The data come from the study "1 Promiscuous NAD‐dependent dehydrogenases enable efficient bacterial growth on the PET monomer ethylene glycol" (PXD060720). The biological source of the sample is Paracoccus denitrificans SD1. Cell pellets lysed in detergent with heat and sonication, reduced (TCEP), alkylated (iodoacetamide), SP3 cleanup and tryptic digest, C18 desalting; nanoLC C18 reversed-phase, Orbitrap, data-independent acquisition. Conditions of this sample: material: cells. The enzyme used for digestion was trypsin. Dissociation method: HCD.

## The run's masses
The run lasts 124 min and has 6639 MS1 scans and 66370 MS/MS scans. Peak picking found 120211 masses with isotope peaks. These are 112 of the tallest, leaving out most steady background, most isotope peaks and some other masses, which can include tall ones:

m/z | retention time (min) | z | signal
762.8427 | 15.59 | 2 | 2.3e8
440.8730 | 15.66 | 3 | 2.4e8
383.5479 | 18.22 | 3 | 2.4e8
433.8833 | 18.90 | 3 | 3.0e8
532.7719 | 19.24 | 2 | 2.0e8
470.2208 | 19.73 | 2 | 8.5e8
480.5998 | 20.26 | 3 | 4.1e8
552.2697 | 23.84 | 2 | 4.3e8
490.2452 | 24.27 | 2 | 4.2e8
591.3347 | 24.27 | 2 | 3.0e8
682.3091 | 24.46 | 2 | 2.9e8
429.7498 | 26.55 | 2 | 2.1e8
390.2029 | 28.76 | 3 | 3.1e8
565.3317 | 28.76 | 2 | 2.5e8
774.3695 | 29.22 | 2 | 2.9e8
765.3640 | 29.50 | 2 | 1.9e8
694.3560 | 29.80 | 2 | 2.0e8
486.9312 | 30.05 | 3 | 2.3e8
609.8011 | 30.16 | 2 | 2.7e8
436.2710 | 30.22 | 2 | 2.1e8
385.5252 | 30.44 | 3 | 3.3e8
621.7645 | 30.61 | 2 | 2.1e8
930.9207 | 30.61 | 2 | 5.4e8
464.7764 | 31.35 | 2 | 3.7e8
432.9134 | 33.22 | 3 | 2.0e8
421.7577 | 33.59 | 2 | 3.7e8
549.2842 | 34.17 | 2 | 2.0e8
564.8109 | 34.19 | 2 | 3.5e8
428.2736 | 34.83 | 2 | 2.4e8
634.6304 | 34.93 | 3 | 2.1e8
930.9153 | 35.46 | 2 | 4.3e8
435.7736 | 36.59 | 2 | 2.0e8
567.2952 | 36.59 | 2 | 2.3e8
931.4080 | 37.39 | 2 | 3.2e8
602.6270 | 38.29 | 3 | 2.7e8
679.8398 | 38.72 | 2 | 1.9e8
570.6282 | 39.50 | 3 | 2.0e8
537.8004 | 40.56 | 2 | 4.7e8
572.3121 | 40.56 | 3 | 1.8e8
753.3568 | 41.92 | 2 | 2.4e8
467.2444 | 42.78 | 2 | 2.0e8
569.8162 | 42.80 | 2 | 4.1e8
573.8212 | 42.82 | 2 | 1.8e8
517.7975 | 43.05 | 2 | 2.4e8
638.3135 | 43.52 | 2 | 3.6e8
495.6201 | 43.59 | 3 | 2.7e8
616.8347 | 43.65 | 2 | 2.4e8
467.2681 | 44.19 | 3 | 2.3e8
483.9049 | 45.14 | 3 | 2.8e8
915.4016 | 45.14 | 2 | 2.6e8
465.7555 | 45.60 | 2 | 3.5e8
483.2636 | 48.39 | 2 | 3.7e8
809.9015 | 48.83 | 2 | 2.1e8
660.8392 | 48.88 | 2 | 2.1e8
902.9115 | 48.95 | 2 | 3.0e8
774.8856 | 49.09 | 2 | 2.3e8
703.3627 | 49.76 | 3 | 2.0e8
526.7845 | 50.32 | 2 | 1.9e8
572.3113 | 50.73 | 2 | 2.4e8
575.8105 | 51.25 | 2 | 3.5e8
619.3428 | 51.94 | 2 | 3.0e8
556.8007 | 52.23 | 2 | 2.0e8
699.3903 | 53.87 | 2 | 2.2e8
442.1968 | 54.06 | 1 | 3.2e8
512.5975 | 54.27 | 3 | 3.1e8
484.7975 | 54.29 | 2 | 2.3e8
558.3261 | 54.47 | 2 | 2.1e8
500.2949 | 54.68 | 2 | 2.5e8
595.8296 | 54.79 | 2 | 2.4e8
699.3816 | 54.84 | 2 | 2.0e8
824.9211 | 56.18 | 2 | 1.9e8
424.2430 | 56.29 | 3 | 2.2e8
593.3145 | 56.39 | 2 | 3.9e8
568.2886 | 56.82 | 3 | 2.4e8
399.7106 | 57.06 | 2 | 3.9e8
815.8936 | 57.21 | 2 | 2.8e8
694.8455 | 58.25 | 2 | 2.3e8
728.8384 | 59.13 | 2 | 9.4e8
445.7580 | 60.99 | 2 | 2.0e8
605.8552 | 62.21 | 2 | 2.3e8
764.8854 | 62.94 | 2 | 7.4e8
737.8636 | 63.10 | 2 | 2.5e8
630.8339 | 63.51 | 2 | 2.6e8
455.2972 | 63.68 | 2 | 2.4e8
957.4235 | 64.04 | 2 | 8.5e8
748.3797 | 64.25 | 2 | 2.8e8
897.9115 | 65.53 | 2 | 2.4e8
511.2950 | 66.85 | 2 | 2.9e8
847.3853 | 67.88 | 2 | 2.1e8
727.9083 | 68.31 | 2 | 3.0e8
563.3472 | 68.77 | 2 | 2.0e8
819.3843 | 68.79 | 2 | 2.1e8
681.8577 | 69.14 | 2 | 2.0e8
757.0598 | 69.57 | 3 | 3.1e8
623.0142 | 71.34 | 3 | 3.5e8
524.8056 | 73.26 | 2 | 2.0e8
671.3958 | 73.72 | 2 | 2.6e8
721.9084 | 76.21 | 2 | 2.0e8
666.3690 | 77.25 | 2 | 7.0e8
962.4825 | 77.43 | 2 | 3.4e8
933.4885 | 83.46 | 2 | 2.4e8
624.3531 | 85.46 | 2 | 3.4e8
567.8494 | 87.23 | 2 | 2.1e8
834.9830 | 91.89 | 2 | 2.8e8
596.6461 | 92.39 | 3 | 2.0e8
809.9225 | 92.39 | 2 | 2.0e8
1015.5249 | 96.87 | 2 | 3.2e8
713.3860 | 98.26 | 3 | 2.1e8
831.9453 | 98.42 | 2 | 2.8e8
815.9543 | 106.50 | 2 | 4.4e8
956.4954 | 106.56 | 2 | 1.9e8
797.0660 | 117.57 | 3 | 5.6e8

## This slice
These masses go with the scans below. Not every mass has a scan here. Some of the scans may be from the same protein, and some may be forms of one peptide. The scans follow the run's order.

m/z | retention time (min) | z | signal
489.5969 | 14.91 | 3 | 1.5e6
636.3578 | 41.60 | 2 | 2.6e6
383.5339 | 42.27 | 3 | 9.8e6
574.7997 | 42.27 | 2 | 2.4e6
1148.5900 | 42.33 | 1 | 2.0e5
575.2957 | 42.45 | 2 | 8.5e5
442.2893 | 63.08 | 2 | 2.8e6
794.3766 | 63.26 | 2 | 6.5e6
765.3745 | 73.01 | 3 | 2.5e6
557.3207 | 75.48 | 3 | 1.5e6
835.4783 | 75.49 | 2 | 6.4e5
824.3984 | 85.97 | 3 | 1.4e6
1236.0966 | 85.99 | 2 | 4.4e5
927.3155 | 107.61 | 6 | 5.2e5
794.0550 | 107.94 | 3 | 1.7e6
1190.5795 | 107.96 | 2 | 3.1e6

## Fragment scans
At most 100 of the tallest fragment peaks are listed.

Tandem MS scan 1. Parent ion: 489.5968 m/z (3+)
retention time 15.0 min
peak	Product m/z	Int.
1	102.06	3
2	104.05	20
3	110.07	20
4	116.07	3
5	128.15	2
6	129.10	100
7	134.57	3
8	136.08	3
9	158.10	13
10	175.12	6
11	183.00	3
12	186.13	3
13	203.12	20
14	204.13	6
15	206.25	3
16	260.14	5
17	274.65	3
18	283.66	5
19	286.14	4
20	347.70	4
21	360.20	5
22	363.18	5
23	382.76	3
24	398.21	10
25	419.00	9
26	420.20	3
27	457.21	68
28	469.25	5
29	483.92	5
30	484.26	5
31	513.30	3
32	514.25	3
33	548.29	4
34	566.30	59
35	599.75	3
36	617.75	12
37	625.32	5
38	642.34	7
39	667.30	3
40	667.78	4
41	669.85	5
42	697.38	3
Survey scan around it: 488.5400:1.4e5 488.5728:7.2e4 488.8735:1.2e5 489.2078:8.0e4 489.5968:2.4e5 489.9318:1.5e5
Peaks accounted for: y2 +GK 204.13; y4 +GH 398.21; y5 +A 469.25; y6 +P 566.30; y6++ 283.66; y7++ +K 347.70; y13++ 669.85; b2 +KG 186.13; b5 +DLV 513.30; b6 +E 642.34; y1-H2O 129.10; b6-NH3 625.32; precursor-NH3+++ 483.92; internal-GDL 286.14; internal-PAGH 363.18; internal-PAGHG 420.20; imm. E 102.06; imm. M 104.05; imm. H 110.07; precursor-NH3+++ 13C 484.26
Suggested sequence: KGDLVEMKPAGHGK (prob. 0.99)
Source protein: Large ribosomal subunit assembly factor BipA (bipA, A1B997)

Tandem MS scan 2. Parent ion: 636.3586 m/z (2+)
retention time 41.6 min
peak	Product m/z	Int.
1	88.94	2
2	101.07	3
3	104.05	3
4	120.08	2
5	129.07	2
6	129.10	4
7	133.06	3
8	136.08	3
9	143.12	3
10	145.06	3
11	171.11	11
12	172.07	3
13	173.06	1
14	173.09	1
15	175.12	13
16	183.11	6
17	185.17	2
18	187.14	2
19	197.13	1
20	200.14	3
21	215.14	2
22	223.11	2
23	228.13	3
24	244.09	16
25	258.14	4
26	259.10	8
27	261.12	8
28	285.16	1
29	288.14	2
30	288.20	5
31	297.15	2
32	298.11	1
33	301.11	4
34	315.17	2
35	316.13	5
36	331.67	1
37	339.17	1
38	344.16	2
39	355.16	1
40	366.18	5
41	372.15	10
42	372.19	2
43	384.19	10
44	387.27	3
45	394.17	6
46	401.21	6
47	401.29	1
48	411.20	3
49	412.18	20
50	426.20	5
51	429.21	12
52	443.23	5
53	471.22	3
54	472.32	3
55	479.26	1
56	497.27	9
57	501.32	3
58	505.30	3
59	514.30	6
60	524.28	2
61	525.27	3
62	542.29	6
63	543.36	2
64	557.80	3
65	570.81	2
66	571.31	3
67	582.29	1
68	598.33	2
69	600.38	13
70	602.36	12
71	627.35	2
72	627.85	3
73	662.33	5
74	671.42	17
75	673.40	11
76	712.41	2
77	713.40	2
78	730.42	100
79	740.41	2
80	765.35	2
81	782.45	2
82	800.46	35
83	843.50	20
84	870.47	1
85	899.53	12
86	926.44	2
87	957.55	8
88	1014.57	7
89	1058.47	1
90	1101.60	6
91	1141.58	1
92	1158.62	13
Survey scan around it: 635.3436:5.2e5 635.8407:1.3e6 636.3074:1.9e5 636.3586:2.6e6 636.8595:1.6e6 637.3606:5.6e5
Peaks accounted for: y1 +R 175.12; y2 +L 288.20; y3 +V 387.27; y4 +N 501.32; y5 +T 602.36; y6 +A 673.40; y7 +G 730.42; y8 +I 843.50; y9 +N 957.55; y10 +G 1014.57; y11 +S 1101.60; y12 +G 1158.62; b2 +IG 171.11; b3 +S 258.14; b4 +G 315.17; b5 +N 429.21; b6 +I 542.29; y7-H2O 712.41; y7-NH3 713.40; y12-H2O++ 570.81; b4-H2O 297.15; b5-H2O 411.20; b5-NH3 412.18; b6-H2O 524.28; b6-NH3 525.27; b7-NH3 582.29; a2 143.12; a5 401.21; a6 514.30; precursor-H2O++ 627.35; precursor-NH3++ 627.85; internal-GA-CO 101.07; internal-GA 129.07; internal-GS 145.06; internal-GN 172.07; internal-AT 173.09; internal-NI-CO 200.14; internal-NI 228.13; internal-SGN 259.10; internal-GNI 285.16; internal-GSGN 316.13; internal-GATN 344.16; internal-SGNI 372.19
Suggested sequence: IGSGNIGATNVLR (prob. 0.99)
Source protein: Glycerol-3-phosphate acyltransferase (plsY, A1B546)

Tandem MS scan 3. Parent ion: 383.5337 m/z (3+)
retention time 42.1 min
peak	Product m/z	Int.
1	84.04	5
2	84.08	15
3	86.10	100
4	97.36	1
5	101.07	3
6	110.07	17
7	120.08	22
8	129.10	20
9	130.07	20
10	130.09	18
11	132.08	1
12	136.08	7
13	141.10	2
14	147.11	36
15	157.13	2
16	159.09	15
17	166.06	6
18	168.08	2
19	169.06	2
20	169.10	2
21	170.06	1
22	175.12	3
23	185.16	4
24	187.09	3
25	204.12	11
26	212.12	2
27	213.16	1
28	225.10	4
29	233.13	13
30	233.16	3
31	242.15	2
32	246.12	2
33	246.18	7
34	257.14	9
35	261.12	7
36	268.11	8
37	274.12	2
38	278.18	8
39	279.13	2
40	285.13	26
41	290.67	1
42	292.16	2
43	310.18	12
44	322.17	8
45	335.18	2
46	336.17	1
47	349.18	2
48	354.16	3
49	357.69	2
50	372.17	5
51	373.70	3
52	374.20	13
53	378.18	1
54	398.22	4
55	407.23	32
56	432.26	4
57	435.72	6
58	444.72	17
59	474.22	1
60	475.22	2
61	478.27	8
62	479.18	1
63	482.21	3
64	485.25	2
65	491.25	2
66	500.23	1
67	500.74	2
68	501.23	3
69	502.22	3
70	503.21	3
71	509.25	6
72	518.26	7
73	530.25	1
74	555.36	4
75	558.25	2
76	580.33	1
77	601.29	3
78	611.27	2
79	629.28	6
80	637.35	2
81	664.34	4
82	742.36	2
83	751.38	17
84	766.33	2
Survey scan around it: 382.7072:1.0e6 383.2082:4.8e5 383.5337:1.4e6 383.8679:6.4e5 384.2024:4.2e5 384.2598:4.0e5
Peaks accounted for: y1 +K 147.11; y2 +Y 310.18; y3 +P 407.23; y3++ 204.12; y4 +A 478.27; y5 +W 664.34; y6 +S 751.38; y7++ +H 444.72; y8++ +F 518.26; b3 +IFH 398.22; b4 +S 485.25; b5++ +W 336.17; b6 +A 742.36; y1-H2O 129.10; y1-NH3 130.09; y2-H2O 292.16; y7-H2O++ 435.72; y8-H2O++ 509.25; a2 233.16; internal-AP-CO 141.10; internal-AP 169.10; internal-HS 225.10; internal-PY-CO 233.13; internal-SW-CO 246.12; internal-FH-CO 257.14; internal-PY 261.12; internal-SW 274.12; internal-FH 285.13; internal-FHS-H2O 354.16; internal-FHS 372.17; internal-HSWA 482.21; internal-FHSW 558.25; imm. K-NH3 84.08; imm. L/I 86.10; imm. H 110.07; imm. F 120.08; imm. Y 136.08; imm. W 159.09
Suggested sequence: IFHSWAPYK (prob. 0.99)
Source protein: Large ribosomal subunit assembly factor BipA (bipA, A1B997)

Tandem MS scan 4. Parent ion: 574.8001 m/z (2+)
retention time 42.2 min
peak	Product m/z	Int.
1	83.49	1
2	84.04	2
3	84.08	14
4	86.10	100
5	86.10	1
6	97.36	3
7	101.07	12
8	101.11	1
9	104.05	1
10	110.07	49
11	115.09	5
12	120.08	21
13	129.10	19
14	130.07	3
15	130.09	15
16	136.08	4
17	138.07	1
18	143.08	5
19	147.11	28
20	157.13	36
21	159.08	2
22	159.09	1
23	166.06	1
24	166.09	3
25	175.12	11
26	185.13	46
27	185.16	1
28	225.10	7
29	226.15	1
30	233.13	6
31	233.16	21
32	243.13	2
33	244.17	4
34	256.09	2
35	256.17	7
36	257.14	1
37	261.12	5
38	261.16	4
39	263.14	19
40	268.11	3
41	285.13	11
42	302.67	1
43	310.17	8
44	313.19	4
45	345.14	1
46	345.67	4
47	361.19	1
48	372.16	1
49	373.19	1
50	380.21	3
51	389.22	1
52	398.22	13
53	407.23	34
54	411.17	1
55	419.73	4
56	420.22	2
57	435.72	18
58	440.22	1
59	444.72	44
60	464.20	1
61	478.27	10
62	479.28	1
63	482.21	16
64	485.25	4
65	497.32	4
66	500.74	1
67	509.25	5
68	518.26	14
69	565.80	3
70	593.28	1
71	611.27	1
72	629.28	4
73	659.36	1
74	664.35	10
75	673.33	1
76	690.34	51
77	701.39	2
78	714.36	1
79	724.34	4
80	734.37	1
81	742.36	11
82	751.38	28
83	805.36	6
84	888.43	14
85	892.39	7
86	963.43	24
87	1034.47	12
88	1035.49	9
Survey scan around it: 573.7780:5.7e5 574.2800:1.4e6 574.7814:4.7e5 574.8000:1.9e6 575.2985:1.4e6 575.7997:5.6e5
Same neutral mass as scan 3, at another charge and at about the same time. Shared peaks include that scan's y1, y2, y3, y4, y5, y6, y7++ and y8++.
Peaks accounted for: y1 +K 147.11; y2 +Y 310.17; y3 +P 407.23; y4 +A 478.27; y5 +W 664.35; y6 +S 751.38; y7 +H 888.43; y7++ 444.72; y8++ +F 518.26; b2 +IF 261.16; b3 +H 398.22; b4 +S 485.25; b6 +WA 742.36; y1-H2O 129.10; y1-NH3 130.09; y3-H2O 389.22; y7-H2O++ 435.72; y8-H2O++ 509.25; b3-H2O 380.21; a2 233.16; precursor-H2O++ 565.80; internal-HS 225.10; internal-PY-CO 233.13; internal-FH-CO 257.14; internal-PY 261.12; internal-FH 285.13; internal-FHS 372.16; internal-HSW 411.17; internal-HSWA 482.21; imm. K-NH3 84.08; imm. L/I 86.10; imm. K 101.11; imm. H 110.07; imm. F 120.08; imm. Y 136.08; imm. W 159.09
Suggested sequence: IFHSWAPYK (prob. 0.99)
Source protein: Large ribosomal subunit assembly factor BipA (bipA, A1B997)
Probable second peptide in the scan: IAASDPTMWR, charge 2, m/z 574.28; its peaks: y1 175.12; b2 185.13; b3 256.17; y4 593.28; y5 690.34; y6 805.36; y7 892.39; y8 963.43; y9 1034.47

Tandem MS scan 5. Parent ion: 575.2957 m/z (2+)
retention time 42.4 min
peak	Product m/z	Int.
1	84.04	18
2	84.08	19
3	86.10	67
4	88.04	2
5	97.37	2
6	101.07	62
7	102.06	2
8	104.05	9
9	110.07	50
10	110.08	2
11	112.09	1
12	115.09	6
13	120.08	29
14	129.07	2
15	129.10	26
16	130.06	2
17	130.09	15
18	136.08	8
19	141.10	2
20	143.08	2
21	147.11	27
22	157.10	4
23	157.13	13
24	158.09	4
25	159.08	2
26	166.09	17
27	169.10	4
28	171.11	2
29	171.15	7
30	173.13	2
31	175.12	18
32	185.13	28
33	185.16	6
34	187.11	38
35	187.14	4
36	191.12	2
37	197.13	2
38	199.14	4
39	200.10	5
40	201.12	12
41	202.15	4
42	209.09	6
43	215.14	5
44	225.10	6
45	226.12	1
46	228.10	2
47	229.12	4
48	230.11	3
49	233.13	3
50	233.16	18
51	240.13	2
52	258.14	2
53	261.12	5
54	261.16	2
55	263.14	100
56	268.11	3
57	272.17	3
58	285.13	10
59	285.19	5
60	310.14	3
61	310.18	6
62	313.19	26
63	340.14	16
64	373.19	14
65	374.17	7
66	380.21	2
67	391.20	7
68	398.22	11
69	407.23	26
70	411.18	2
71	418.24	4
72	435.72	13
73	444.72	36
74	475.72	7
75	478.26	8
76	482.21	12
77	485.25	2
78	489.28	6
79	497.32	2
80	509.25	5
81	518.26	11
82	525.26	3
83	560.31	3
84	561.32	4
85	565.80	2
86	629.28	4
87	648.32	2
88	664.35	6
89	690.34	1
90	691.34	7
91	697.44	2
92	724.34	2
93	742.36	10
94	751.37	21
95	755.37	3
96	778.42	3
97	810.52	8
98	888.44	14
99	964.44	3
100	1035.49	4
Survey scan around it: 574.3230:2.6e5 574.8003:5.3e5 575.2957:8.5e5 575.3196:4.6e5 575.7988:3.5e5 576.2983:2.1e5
Peaks accounted for: y1 +K 147.11; y2 +Y 310.18; y3 +P 407.23; y4 +A 478.26; y6 +SW 751.37; y7 +H 888.44; y7++ 444.72; y8++ +F 518.26; b2 +IF 261.16; b3 +H 398.22; b4 +S 485.25; b6 +WA 742.36; y1-H2O 129.10; y1-NH3 130.09; y7-H2O++ 435.72; y8-H2O++ 509.25; b3-H2O 380.21; a2 233.16; precursor-H2O++ 565.80; internal-HSW 411.18; internal-HSWA 482.21; imm. K-NH3 84.08; imm. L/I 86.10; imm. H 110.07; imm. F 120.08; imm. Y 136.08
Suggested sequence: IFHSWAPYK at M+1 (prob. 0.90)
Source protein: Large ribosomal subunit assembly factor BipA (bipA, A1B997)

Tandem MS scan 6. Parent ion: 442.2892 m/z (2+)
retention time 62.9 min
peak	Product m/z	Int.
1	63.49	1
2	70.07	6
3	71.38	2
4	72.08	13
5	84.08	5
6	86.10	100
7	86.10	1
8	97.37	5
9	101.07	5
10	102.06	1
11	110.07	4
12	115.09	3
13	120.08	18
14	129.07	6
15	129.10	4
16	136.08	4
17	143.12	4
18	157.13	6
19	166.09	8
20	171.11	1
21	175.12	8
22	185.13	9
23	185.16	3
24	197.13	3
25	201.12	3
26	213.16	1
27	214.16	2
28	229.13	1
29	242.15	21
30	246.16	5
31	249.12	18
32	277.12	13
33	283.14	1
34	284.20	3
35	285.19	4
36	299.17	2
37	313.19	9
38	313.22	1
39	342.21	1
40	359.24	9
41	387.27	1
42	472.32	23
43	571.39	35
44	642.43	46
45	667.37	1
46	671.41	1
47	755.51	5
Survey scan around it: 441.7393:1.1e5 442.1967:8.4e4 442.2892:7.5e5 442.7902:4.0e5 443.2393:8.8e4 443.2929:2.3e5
Peaks accounted for: y1 +R 175.12; y2 +A 246.16; y3 +L 359.24; y4 +L 472.32; y5 +V 571.39; y6 +A 642.43; y7 +I 755.51; b2 +GA 129.07; b3 +I 242.15; b4 +A 313.19; y2-NH3 229.13; y3-NH3 342.21; a2 101.07; a3 214.16; a4 285.19; internal-AV-CO 143.12; internal-AI-CO 157.13; internal-AV 171.11; internal-AI 185.13; internal-VL-CO 185.16; internal-VL 213.16; internal-IAV 284.20; imm. V 72.08; imm. L/I 86.10
Suggested sequence: GAIAVLLAR (prob. 0.99)
Source protein: Glycerol-3-phosphate acyltransferase (plsY, A1B546)

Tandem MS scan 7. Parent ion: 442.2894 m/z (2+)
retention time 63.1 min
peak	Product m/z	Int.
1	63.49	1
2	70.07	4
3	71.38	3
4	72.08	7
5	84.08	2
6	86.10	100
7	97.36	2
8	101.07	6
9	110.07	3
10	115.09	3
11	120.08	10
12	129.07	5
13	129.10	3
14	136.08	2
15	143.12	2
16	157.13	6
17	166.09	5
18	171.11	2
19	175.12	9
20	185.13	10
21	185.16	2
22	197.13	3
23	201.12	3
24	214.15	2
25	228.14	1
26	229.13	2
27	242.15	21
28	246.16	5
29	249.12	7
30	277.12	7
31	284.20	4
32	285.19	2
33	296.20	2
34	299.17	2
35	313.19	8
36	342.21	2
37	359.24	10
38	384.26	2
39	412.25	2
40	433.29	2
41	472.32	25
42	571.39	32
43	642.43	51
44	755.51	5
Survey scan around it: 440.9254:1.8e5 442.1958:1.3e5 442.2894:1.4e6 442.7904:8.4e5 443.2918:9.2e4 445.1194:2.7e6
The same precursor as scan 6 and at about the same time. The peaks in common include that scan's b4, y1, y2, y3, y4, y5, y6 and y7.
Peaks accounted for: y1 +R 175.12; y2 +A 246.16; y3 +L 359.24; y4 +L 472.32; y5 +V 571.39; y6 +A 642.43; y7 +I 755.51; b2 +GA 129.07; b3 +I 242.15; b4 +A 313.19; b5 +V 412.25; y2-NH3 229.13; y3-NH3 342.21; a2 101.07; a3 214.15; a4 285.19; a5 384.26; precursor-H2O++ 433.29; internal-AV-CO 143.12; internal-AI-CO 157.13; internal-AV 171.11; internal-AI 185.13; internal-IAV 284.20; imm. V 72.08; imm. L/I 86.10
Suggested sequence: GAIAVLLAR (prob. 0.99)
Source protein: Glycerol-3-phosphate acyltransferase (plsY, A1B546)

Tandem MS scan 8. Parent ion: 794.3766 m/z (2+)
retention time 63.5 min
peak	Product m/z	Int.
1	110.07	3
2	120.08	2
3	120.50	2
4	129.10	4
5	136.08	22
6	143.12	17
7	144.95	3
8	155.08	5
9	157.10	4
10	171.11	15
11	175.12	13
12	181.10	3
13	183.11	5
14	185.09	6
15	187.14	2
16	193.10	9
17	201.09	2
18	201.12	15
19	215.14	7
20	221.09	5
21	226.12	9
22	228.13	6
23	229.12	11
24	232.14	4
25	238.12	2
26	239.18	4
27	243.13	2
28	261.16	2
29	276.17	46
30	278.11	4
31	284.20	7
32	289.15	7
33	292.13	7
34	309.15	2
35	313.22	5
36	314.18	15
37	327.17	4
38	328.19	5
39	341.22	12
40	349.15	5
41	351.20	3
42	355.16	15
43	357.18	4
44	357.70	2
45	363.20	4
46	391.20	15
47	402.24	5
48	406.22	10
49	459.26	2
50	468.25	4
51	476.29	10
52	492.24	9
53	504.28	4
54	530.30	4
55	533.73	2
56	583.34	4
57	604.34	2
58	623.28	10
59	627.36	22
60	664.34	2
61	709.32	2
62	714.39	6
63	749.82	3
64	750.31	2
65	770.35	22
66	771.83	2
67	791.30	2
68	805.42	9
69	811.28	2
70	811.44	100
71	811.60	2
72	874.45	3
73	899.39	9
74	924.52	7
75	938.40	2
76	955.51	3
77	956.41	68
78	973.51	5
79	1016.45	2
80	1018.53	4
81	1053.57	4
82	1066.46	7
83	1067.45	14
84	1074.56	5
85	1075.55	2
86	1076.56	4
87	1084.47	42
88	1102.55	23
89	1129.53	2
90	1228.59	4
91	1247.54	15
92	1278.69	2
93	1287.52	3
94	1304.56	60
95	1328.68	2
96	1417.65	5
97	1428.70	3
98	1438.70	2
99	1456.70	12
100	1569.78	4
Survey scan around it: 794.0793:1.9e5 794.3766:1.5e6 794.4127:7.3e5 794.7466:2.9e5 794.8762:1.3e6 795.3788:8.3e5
Peaks accounted for: y1 +R 175.12; y2 +T 276.17; y3 +D 391.20; y4 +T 492.24; y5 +M 623.28; y6 +F 770.35; y7 +E 899.39; y8 +G 956.41; y9 +Q 1084.47; y10 +Y 1247.54; y11 +G 1304.56; y12 +I 1417.65; y12++ 709.32; b2 +GL 171.11; b3 +I 284.20; b4 +G 341.22; b5 +Y 504.28; y8-H2O 938.40; y9-H2O 1066.46; y9-NH3 1067.45; y9-H2O++ 533.73; y11-NH3 1287.52; a2 143.12; a4 313.22; a5 476.29; internal-GY-CO 193.10; internal-GY 221.09; internal-YQ 292.13; internal-GYQ 349.15; imm. F 120.08; imm. Y 136.08
Suggested sequence: GLIGYQGEFMTDTR (prob. 0.99)
Source protein: Large ribosomal subunit assembly factor BipA (bipA, A1B997)

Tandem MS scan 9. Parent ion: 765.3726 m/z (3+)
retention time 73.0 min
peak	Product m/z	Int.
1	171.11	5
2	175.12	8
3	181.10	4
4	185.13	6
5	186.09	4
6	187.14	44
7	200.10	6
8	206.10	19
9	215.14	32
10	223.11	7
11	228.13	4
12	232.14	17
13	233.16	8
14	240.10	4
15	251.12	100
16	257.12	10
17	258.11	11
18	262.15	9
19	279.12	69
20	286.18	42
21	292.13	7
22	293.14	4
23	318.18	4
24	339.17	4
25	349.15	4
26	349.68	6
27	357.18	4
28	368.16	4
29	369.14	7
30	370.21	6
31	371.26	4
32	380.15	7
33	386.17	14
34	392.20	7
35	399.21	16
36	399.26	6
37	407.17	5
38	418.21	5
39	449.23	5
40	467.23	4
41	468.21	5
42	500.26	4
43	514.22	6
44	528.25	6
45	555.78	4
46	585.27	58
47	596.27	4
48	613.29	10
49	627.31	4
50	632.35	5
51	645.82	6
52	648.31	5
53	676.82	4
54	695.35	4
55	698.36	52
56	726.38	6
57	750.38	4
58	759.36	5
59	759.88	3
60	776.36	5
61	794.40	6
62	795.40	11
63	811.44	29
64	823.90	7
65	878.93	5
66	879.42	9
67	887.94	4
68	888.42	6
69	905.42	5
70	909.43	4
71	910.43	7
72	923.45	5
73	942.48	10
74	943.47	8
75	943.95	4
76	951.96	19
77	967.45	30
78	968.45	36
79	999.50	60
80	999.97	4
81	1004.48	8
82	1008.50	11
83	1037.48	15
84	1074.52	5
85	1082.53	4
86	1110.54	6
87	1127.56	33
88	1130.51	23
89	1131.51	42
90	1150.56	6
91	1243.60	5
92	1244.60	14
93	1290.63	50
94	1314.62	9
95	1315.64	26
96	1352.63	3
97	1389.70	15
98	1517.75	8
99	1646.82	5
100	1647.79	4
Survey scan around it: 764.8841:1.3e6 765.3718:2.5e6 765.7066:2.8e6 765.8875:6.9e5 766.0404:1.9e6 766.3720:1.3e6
Peaks accounted for: y1 +R 175.12; y2 +S 262.15; y3 +H 399.21; y4 +E 528.25; y5 +G 585.27; y5++ 293.14; y6 +I 698.36; y6++ 349.68; y7 +I 811.44; y8 +M 942.48; y9 +G 999.50; y9++ 500.26; y10 +Q 1127.56; y11 +Y 1290.63; y11++ 645.82; y12 +V 1389.70; y12++ 695.35; y13 +Q 1517.75; y14++ +E 823.90; y15++ +Q 887.94; y16++ +A 923.45; y17++ +G 951.96; y18++ +I 1008.50; b2 +MF 279.12; b3 +I 392.20; b6 +GAQ 648.31; b8 +EQ 905.42; b9 +V 1004.48; b12 +YQG 1352.63; y10-NH3 1110.54; y10-NH3++ 555.78; y13-H2O++ 750.38; y15-H2O++ 878.93; y15-NH3++ 879.42; a2 251.12; internal-IG 171.11; internal-QG 186.09; internal-AQ 200.10; internal-QV 228.13; internal-QE-H2O 240.10; internal-GAQ 257.12; internal-QE 258.11; internal-YQ 292.13; internal-FIG 318.18; internal-EQV-H2O 339.17; internal-YQG 349.15; internal-EQV 357.18; internal-QEQ-H2O 368.16; internal-IGAQ 370.21; internal-QEQ 386.17
Suggested sequence: MFIGAQEQVYQGMIIGEHSR (prob. 0.99)
Source protein: Large ribosomal subunit assembly factor BipA (bipA, A1B997)
Probable second peptide in the scan: TIALYGDYTLADGR, charge 2, m/z 764.89; its peaks: b2 215.14; y2 232.14; b3 286.18; b4 399.26; y4 418.21; y7 795.40; y8 910.43; y9 967.45; y10 1130.51; y11 1243.60; y12 1314.62

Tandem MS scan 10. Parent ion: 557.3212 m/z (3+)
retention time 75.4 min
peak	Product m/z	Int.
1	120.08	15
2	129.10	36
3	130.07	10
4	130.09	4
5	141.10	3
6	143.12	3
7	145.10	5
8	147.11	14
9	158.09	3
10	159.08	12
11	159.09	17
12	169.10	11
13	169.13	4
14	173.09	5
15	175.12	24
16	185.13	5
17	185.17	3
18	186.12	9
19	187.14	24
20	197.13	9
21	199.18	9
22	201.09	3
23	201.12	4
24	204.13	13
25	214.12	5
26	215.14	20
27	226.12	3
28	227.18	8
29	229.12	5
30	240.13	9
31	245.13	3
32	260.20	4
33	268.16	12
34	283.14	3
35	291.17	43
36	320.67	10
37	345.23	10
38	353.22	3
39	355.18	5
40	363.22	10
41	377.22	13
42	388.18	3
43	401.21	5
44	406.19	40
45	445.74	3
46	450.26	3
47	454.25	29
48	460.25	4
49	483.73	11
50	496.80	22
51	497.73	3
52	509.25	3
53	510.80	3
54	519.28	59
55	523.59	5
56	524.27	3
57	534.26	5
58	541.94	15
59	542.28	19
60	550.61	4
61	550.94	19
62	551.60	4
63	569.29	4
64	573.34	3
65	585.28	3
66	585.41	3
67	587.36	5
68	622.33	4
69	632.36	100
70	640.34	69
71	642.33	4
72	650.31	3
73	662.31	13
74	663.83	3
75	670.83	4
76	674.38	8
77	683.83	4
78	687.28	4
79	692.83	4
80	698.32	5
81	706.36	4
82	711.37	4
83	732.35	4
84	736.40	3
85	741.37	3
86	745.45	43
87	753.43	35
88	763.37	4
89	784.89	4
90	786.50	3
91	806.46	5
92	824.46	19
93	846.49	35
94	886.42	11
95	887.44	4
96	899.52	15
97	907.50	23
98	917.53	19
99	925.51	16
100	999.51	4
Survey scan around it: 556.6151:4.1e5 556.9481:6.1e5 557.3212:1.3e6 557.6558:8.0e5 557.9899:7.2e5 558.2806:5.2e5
Peaks accounted for: y1 +K 147.11; y2 +G 204.13; y3 +S 291.17; y4 +D 406.19; y5 +L 519.28; y6 +L 632.36; y7 +L 745.45; y8 +T 846.49; y9 +A 917.53; b2 +TG 159.08; b4 +NK 401.21; b7 +PAA 640.34; b7++ 320.67; b8 +L 753.43; b8++ 377.22; b9 +A 824.46; b10 +T 925.51; y1-H2O 129.10; y1-NH3 130.09; y2-H2O 186.12; y4-H2O 388.18; y9-H2O 899.52; y9-H2O++ 450.26; b7-H2O 622.33; b8-NH3 736.40; b9-H2O 806.46; b10-H2O 907.50; b10-H2O++ 454.25; b11-H2O++ 510.80; internal-PA-CO 141.10; internal-AT-CO 145.10; internal-PA 169.10; internal-AT 173.09; internal-AL 185.13; internal-TL-CO 187.14; internal-TL-H2O 197.13; internal-LL-CO 199.18; internal-LD-CO 201.12; internal-TL 215.14; internal-LL 227.18; internal-LD 229.12; internal-PAA 240.13; internal-PAAL 353.22
Suggested sequence: TGNKPAALATLLLDSGK (prob. 0.99)
Source protein: Glycerol-3-phosphate acyltransferase (plsY, A1B546)

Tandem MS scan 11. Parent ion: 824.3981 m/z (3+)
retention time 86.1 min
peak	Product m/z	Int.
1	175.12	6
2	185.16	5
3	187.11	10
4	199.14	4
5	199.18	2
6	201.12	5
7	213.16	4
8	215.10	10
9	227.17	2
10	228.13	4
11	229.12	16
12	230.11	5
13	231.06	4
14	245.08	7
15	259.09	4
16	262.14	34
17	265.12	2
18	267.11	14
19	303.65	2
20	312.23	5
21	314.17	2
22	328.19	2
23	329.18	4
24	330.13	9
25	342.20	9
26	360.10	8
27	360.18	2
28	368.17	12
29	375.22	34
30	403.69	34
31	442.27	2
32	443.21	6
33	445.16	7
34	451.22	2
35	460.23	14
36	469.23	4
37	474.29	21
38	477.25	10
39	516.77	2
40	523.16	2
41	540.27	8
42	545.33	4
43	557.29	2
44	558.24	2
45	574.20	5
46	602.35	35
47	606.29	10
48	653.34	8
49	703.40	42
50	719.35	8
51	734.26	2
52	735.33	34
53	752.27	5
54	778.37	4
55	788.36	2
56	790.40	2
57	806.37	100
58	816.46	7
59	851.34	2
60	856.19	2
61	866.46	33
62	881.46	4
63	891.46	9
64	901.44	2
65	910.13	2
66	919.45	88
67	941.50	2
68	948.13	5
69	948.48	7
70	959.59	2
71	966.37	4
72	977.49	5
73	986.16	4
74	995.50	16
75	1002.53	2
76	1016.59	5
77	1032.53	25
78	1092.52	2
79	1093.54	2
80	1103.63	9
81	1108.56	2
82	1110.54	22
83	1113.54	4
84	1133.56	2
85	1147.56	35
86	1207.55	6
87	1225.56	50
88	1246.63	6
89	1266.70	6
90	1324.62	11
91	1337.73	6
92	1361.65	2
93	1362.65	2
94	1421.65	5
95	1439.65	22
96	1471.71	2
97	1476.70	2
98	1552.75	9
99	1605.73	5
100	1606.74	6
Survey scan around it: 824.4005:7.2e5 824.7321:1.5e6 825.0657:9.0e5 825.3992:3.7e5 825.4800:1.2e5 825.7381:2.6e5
Peaks accounted for: y2 +DK 262.14; y3 +I 375.22; y4 +V 474.29; y5 +A 545.33; y6 +G 602.35; y7 +T 703.40; y8 +Y 866.46; y9 +E 995.50; y10 +D 1110.54; y11 +D 1225.56; y12 +V 1324.62; y13 +D 1439.65; y14 +I 1552.75; b2 +HE 267.11; b4 +PI 477.25; b5 +E 606.29; b5++ 303.65; b6 +E 735.33; b6++ 368.17; b7 +A 806.37; b7++ 403.69; b8 +I 919.45; b8++ 460.23; b9 +I 1032.53; b9++ 516.77; b10 +D 1147.56; b11 +V 1246.63; b12 +D 1361.65; b14 +DE 1605.73; y9-H2O 977.49; y10-H2O 1092.52; y11-H2O 1207.55; y13-H2O 1421.65; b7-H2O 788.36; b8-H2O 901.44; b8-H2O++ 451.22; a8 891.46; internal-VI-CO 185.16; internal-DV-CO 187.11; internal-II-CO 199.18; internal-ID-CO 201.12; internal-VI 213.16; internal-DV 215.10; internal-II 227.17; internal-GAV 228.13; internal-ID 229.12; internal-TGA 230.11; internal-DD 231.06; internal-DE 245.08; internal-EE 259.09; internal-YT 265.12; internal-EAI 314.17; internal-IDV 328.19; internal-TGAV 329.18; internal-EEA 330.13; internal-IID 342.20; internal-DDE 360.10; internal-IEEA 443.21; internal-DVDD 445.16; internal-EPIE 469.23; internal-DDEY 523.16; b12 13C 1362.65; b14 13C 1606.74
Suggested sequence: HEPIEEAIIDVDDEYTGAVIDK (prob. 0.99)
Source protein: Large ribosomal subunit assembly factor BipA (bipA, A1B997)

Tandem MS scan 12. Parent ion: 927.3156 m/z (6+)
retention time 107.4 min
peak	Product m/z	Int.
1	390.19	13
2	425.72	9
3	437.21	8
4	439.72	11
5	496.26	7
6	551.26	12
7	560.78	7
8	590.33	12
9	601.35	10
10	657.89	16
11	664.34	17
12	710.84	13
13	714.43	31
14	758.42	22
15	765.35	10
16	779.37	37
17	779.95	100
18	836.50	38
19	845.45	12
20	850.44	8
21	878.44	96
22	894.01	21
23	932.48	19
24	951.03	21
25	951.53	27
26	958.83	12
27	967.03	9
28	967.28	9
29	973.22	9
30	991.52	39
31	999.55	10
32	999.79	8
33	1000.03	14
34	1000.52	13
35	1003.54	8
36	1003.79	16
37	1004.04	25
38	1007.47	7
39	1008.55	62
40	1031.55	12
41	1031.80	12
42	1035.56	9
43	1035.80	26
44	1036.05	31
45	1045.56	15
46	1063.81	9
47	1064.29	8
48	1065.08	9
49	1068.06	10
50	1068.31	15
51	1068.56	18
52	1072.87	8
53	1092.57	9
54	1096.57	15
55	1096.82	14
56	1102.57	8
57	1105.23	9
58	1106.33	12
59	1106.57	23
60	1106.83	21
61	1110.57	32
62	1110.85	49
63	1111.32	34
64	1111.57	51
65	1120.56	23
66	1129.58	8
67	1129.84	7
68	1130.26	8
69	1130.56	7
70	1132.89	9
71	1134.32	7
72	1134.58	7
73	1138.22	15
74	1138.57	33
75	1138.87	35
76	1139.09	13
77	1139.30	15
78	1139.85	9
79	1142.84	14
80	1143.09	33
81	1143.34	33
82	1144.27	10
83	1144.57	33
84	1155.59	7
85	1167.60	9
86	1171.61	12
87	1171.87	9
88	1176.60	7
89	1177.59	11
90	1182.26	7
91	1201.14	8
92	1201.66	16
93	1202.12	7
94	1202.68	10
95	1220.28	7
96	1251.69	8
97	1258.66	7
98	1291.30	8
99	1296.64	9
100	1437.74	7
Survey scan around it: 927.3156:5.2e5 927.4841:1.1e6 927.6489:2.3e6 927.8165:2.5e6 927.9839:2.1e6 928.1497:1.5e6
Peaks accounted for: nothing assigned
Suggested sequence: no confident match

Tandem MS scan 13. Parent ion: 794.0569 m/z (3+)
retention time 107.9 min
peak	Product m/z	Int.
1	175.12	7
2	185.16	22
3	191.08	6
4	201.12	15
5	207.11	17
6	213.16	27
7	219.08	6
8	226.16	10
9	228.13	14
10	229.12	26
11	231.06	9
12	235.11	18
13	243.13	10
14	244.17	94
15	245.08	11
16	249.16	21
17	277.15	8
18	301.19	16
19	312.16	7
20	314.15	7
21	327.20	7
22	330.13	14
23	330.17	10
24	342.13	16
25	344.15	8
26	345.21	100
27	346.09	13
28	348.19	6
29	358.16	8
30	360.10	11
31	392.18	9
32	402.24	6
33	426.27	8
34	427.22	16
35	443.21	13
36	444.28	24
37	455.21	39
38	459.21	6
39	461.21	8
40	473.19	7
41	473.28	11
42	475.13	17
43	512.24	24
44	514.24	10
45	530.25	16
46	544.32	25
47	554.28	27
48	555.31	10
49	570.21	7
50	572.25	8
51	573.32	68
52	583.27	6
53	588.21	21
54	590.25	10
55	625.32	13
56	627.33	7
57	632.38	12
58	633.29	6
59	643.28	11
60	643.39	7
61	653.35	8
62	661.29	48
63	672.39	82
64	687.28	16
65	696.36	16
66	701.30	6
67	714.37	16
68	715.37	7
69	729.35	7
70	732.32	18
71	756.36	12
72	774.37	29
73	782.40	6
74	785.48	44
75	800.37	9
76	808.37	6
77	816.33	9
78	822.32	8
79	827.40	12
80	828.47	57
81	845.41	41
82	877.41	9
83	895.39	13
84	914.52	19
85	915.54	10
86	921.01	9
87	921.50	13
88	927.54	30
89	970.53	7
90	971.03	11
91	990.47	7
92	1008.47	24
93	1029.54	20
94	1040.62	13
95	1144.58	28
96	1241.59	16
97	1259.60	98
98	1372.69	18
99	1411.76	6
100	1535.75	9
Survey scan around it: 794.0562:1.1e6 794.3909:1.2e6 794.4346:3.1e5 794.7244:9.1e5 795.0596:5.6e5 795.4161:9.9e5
Peaks accounted for: y2 +PK 244.17; y3 +T 345.21; y4 +V 444.28; y5 +E 573.32; y6 +V 672.39; y7 +L 785.48; y8 +E 914.52; y9 +D 1029.54; y10 +D 1144.58; y11 +D 1259.60; y12 +I 1372.69; y13 +Y 1535.75; b2 +MS 219.08; b4 +LE 461.21; b5 +E 590.25; b6 +A 661.29; b7 +I 774.37; b8 +A 845.41; b9 +Y 1008.47; y2-H2O 226.16; y3-H2O 327.20; y4-H2O 426.27; y5-H2O 555.31; y11-H2O 1241.59; b3-H2O 314.15; b6-H2O 643.28; b7-H2O 756.36; b8-H2O 827.40; b9-H2O 990.47; a2 191.08; a6 633.29; internal-LV-CO 185.16; internal-SL 201.12; internal-AY-CO 207.11; internal-LV 213.16; internal-ID 229.12; internal-DD 231.06; internal-AY 235.11; internal-LE 243.13; internal-DE 245.08; internal-YI-CO 249.16; internal-YI 277.15; internal-SLE-H2O 312.16; internal-EEA 330.13; internal-SLE 330.17; internal-IDD 344.15; internal-DDD 346.09; internal-IAY 348.19; internal-DEL 358.16; internal-DDE 360.10; internal-YID 392.18; internal-EVTP 427.22; internal-DDEL 473.19; internal-DDDE 475.13
Suggested sequence: MSLEEAIAYIDDDELVEVTPK (prob. 0.99)
Source protein: Large ribosomal subunit assembly factor BipA (bipA, A1B997)

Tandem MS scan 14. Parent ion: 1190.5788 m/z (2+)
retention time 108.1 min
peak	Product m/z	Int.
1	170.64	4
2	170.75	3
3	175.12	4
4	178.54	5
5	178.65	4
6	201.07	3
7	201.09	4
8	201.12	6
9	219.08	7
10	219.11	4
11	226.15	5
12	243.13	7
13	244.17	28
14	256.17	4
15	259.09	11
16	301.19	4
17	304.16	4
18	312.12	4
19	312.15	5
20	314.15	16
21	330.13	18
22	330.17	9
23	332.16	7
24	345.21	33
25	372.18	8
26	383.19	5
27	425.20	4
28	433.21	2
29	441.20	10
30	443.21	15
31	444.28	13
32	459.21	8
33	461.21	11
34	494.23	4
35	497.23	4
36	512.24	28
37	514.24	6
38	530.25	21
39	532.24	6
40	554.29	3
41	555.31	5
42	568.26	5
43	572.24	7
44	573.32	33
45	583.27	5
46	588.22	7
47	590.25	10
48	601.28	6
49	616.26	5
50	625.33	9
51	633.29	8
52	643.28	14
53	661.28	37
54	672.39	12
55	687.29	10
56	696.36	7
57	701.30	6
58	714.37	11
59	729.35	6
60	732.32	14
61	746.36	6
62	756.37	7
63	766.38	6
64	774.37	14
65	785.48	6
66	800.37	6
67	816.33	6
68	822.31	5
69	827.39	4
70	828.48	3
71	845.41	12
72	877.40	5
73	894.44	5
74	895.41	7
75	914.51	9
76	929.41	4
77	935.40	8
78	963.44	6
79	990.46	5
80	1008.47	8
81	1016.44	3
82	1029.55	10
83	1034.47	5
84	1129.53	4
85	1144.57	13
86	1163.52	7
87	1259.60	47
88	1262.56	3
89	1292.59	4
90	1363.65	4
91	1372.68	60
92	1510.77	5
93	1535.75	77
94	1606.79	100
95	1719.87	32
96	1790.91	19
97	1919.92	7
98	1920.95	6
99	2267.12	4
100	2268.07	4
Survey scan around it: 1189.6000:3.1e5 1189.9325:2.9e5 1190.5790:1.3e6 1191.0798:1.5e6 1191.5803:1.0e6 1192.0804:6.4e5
Same neutral mass as scan 13, in a different charge state and at about the same time. Recurring here: scan 13's y6, y7, y8, y9, y10, y11, y12 and y13.
Peaks accounted for: y2 +PK 244.17; y3 +T 345.21; y4 +V 444.28; y5 +E 573.32; y6 +V 672.39; y7 +L 785.48; y8 +E 914.51; y9 +D 1029.55; y10 +D 1144.57; y11 +D 1259.60; y12 +I 1372.68; y13 +Y 1535.75; y14 +A 1606.79; y15 +I 1719.87; y16 +A 1790.91; b2 +MS 219.08; b3 +L 332.16; b4 +E 461.21; b5 +E 590.25; b6 +A 661.28; b7 +I 774.37; b8 +A 845.41; b9 +Y 1008.47; y2-H2O 226.15; b2-H2O 201.07; b3-H2O 314.15; b5-H2O 572.24; b6-H2O 643.28; b8-H2O 827.39; b9-H2O 990.46; a4 433.21; a6 633.29; internal-EA 201.09; internal-SL 201.12; internal-LE 243.13; internal-AIA 256.17; internal-EE 259.09; internal-EEA-H2O 312.12; internal-SLE-H2O 312.15; internal-EEA 330.13; internal-SLE 330.17; internal-LEE 372.18; internal-LEEA 443.21; internal-SLEE 459.21
Suggested sequence: MSLEEAIAYIDDDELVEVTPK (prob. 0.99)
Source protein: Large ribosomal subunit assembly factor BipA (bipA, A1B997)

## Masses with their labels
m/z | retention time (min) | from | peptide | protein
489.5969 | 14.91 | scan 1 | KGDLVEMKPAGHGK | bipA
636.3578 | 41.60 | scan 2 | IGSGNIGATNVLR | plsY
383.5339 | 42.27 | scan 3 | IFHSWAPYK | bipA
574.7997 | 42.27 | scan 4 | IFHSWAPYK | bipA
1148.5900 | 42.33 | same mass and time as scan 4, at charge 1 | IFHSWAPYK | bipA
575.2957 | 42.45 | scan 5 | IFHSWAPYK at M+1 | bipA
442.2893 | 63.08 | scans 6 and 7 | GAIAVLLAR | plsY
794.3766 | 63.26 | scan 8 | GLIGYQGEFMTDTR | bipA
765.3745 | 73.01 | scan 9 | MFIGAQEQVYQGMIIGEHSR | bipA
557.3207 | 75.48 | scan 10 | TGNKPAALATLLLDSGK | plsY
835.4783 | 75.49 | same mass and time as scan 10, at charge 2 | TGNKPAALATLLLDSGK | plsY
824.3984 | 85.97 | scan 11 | HEPIEEAIIDVDDEYTGAVIDK | bipA
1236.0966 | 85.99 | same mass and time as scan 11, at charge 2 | HEPIEEAIIDVDDEYTGAVIDK | bipA
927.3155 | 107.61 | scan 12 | unknown | -
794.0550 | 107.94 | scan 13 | MSLEEAIAYIDDDELVEVTPK | bipA
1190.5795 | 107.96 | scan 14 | MSLEEAIAYIDDDELVEVTPK | bipA

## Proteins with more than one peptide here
- Scans 1, 3, 4, 5, 8, 9, 11, 13 and 14: 6 peptides of Large ribosomal subunit assembly factor BipA (bipA, A1B997). These scans cover residues 398-419, 425-438, 449-462, 470-478, 511-530 and 564-584 of its 606 residues.
- Scans 2, 6, 7 and 10: 3 peptides of Glycerol-3-phosphate acyltransferase (plsY, A1B546). These scans cover residues 34-72 of its 194 residues.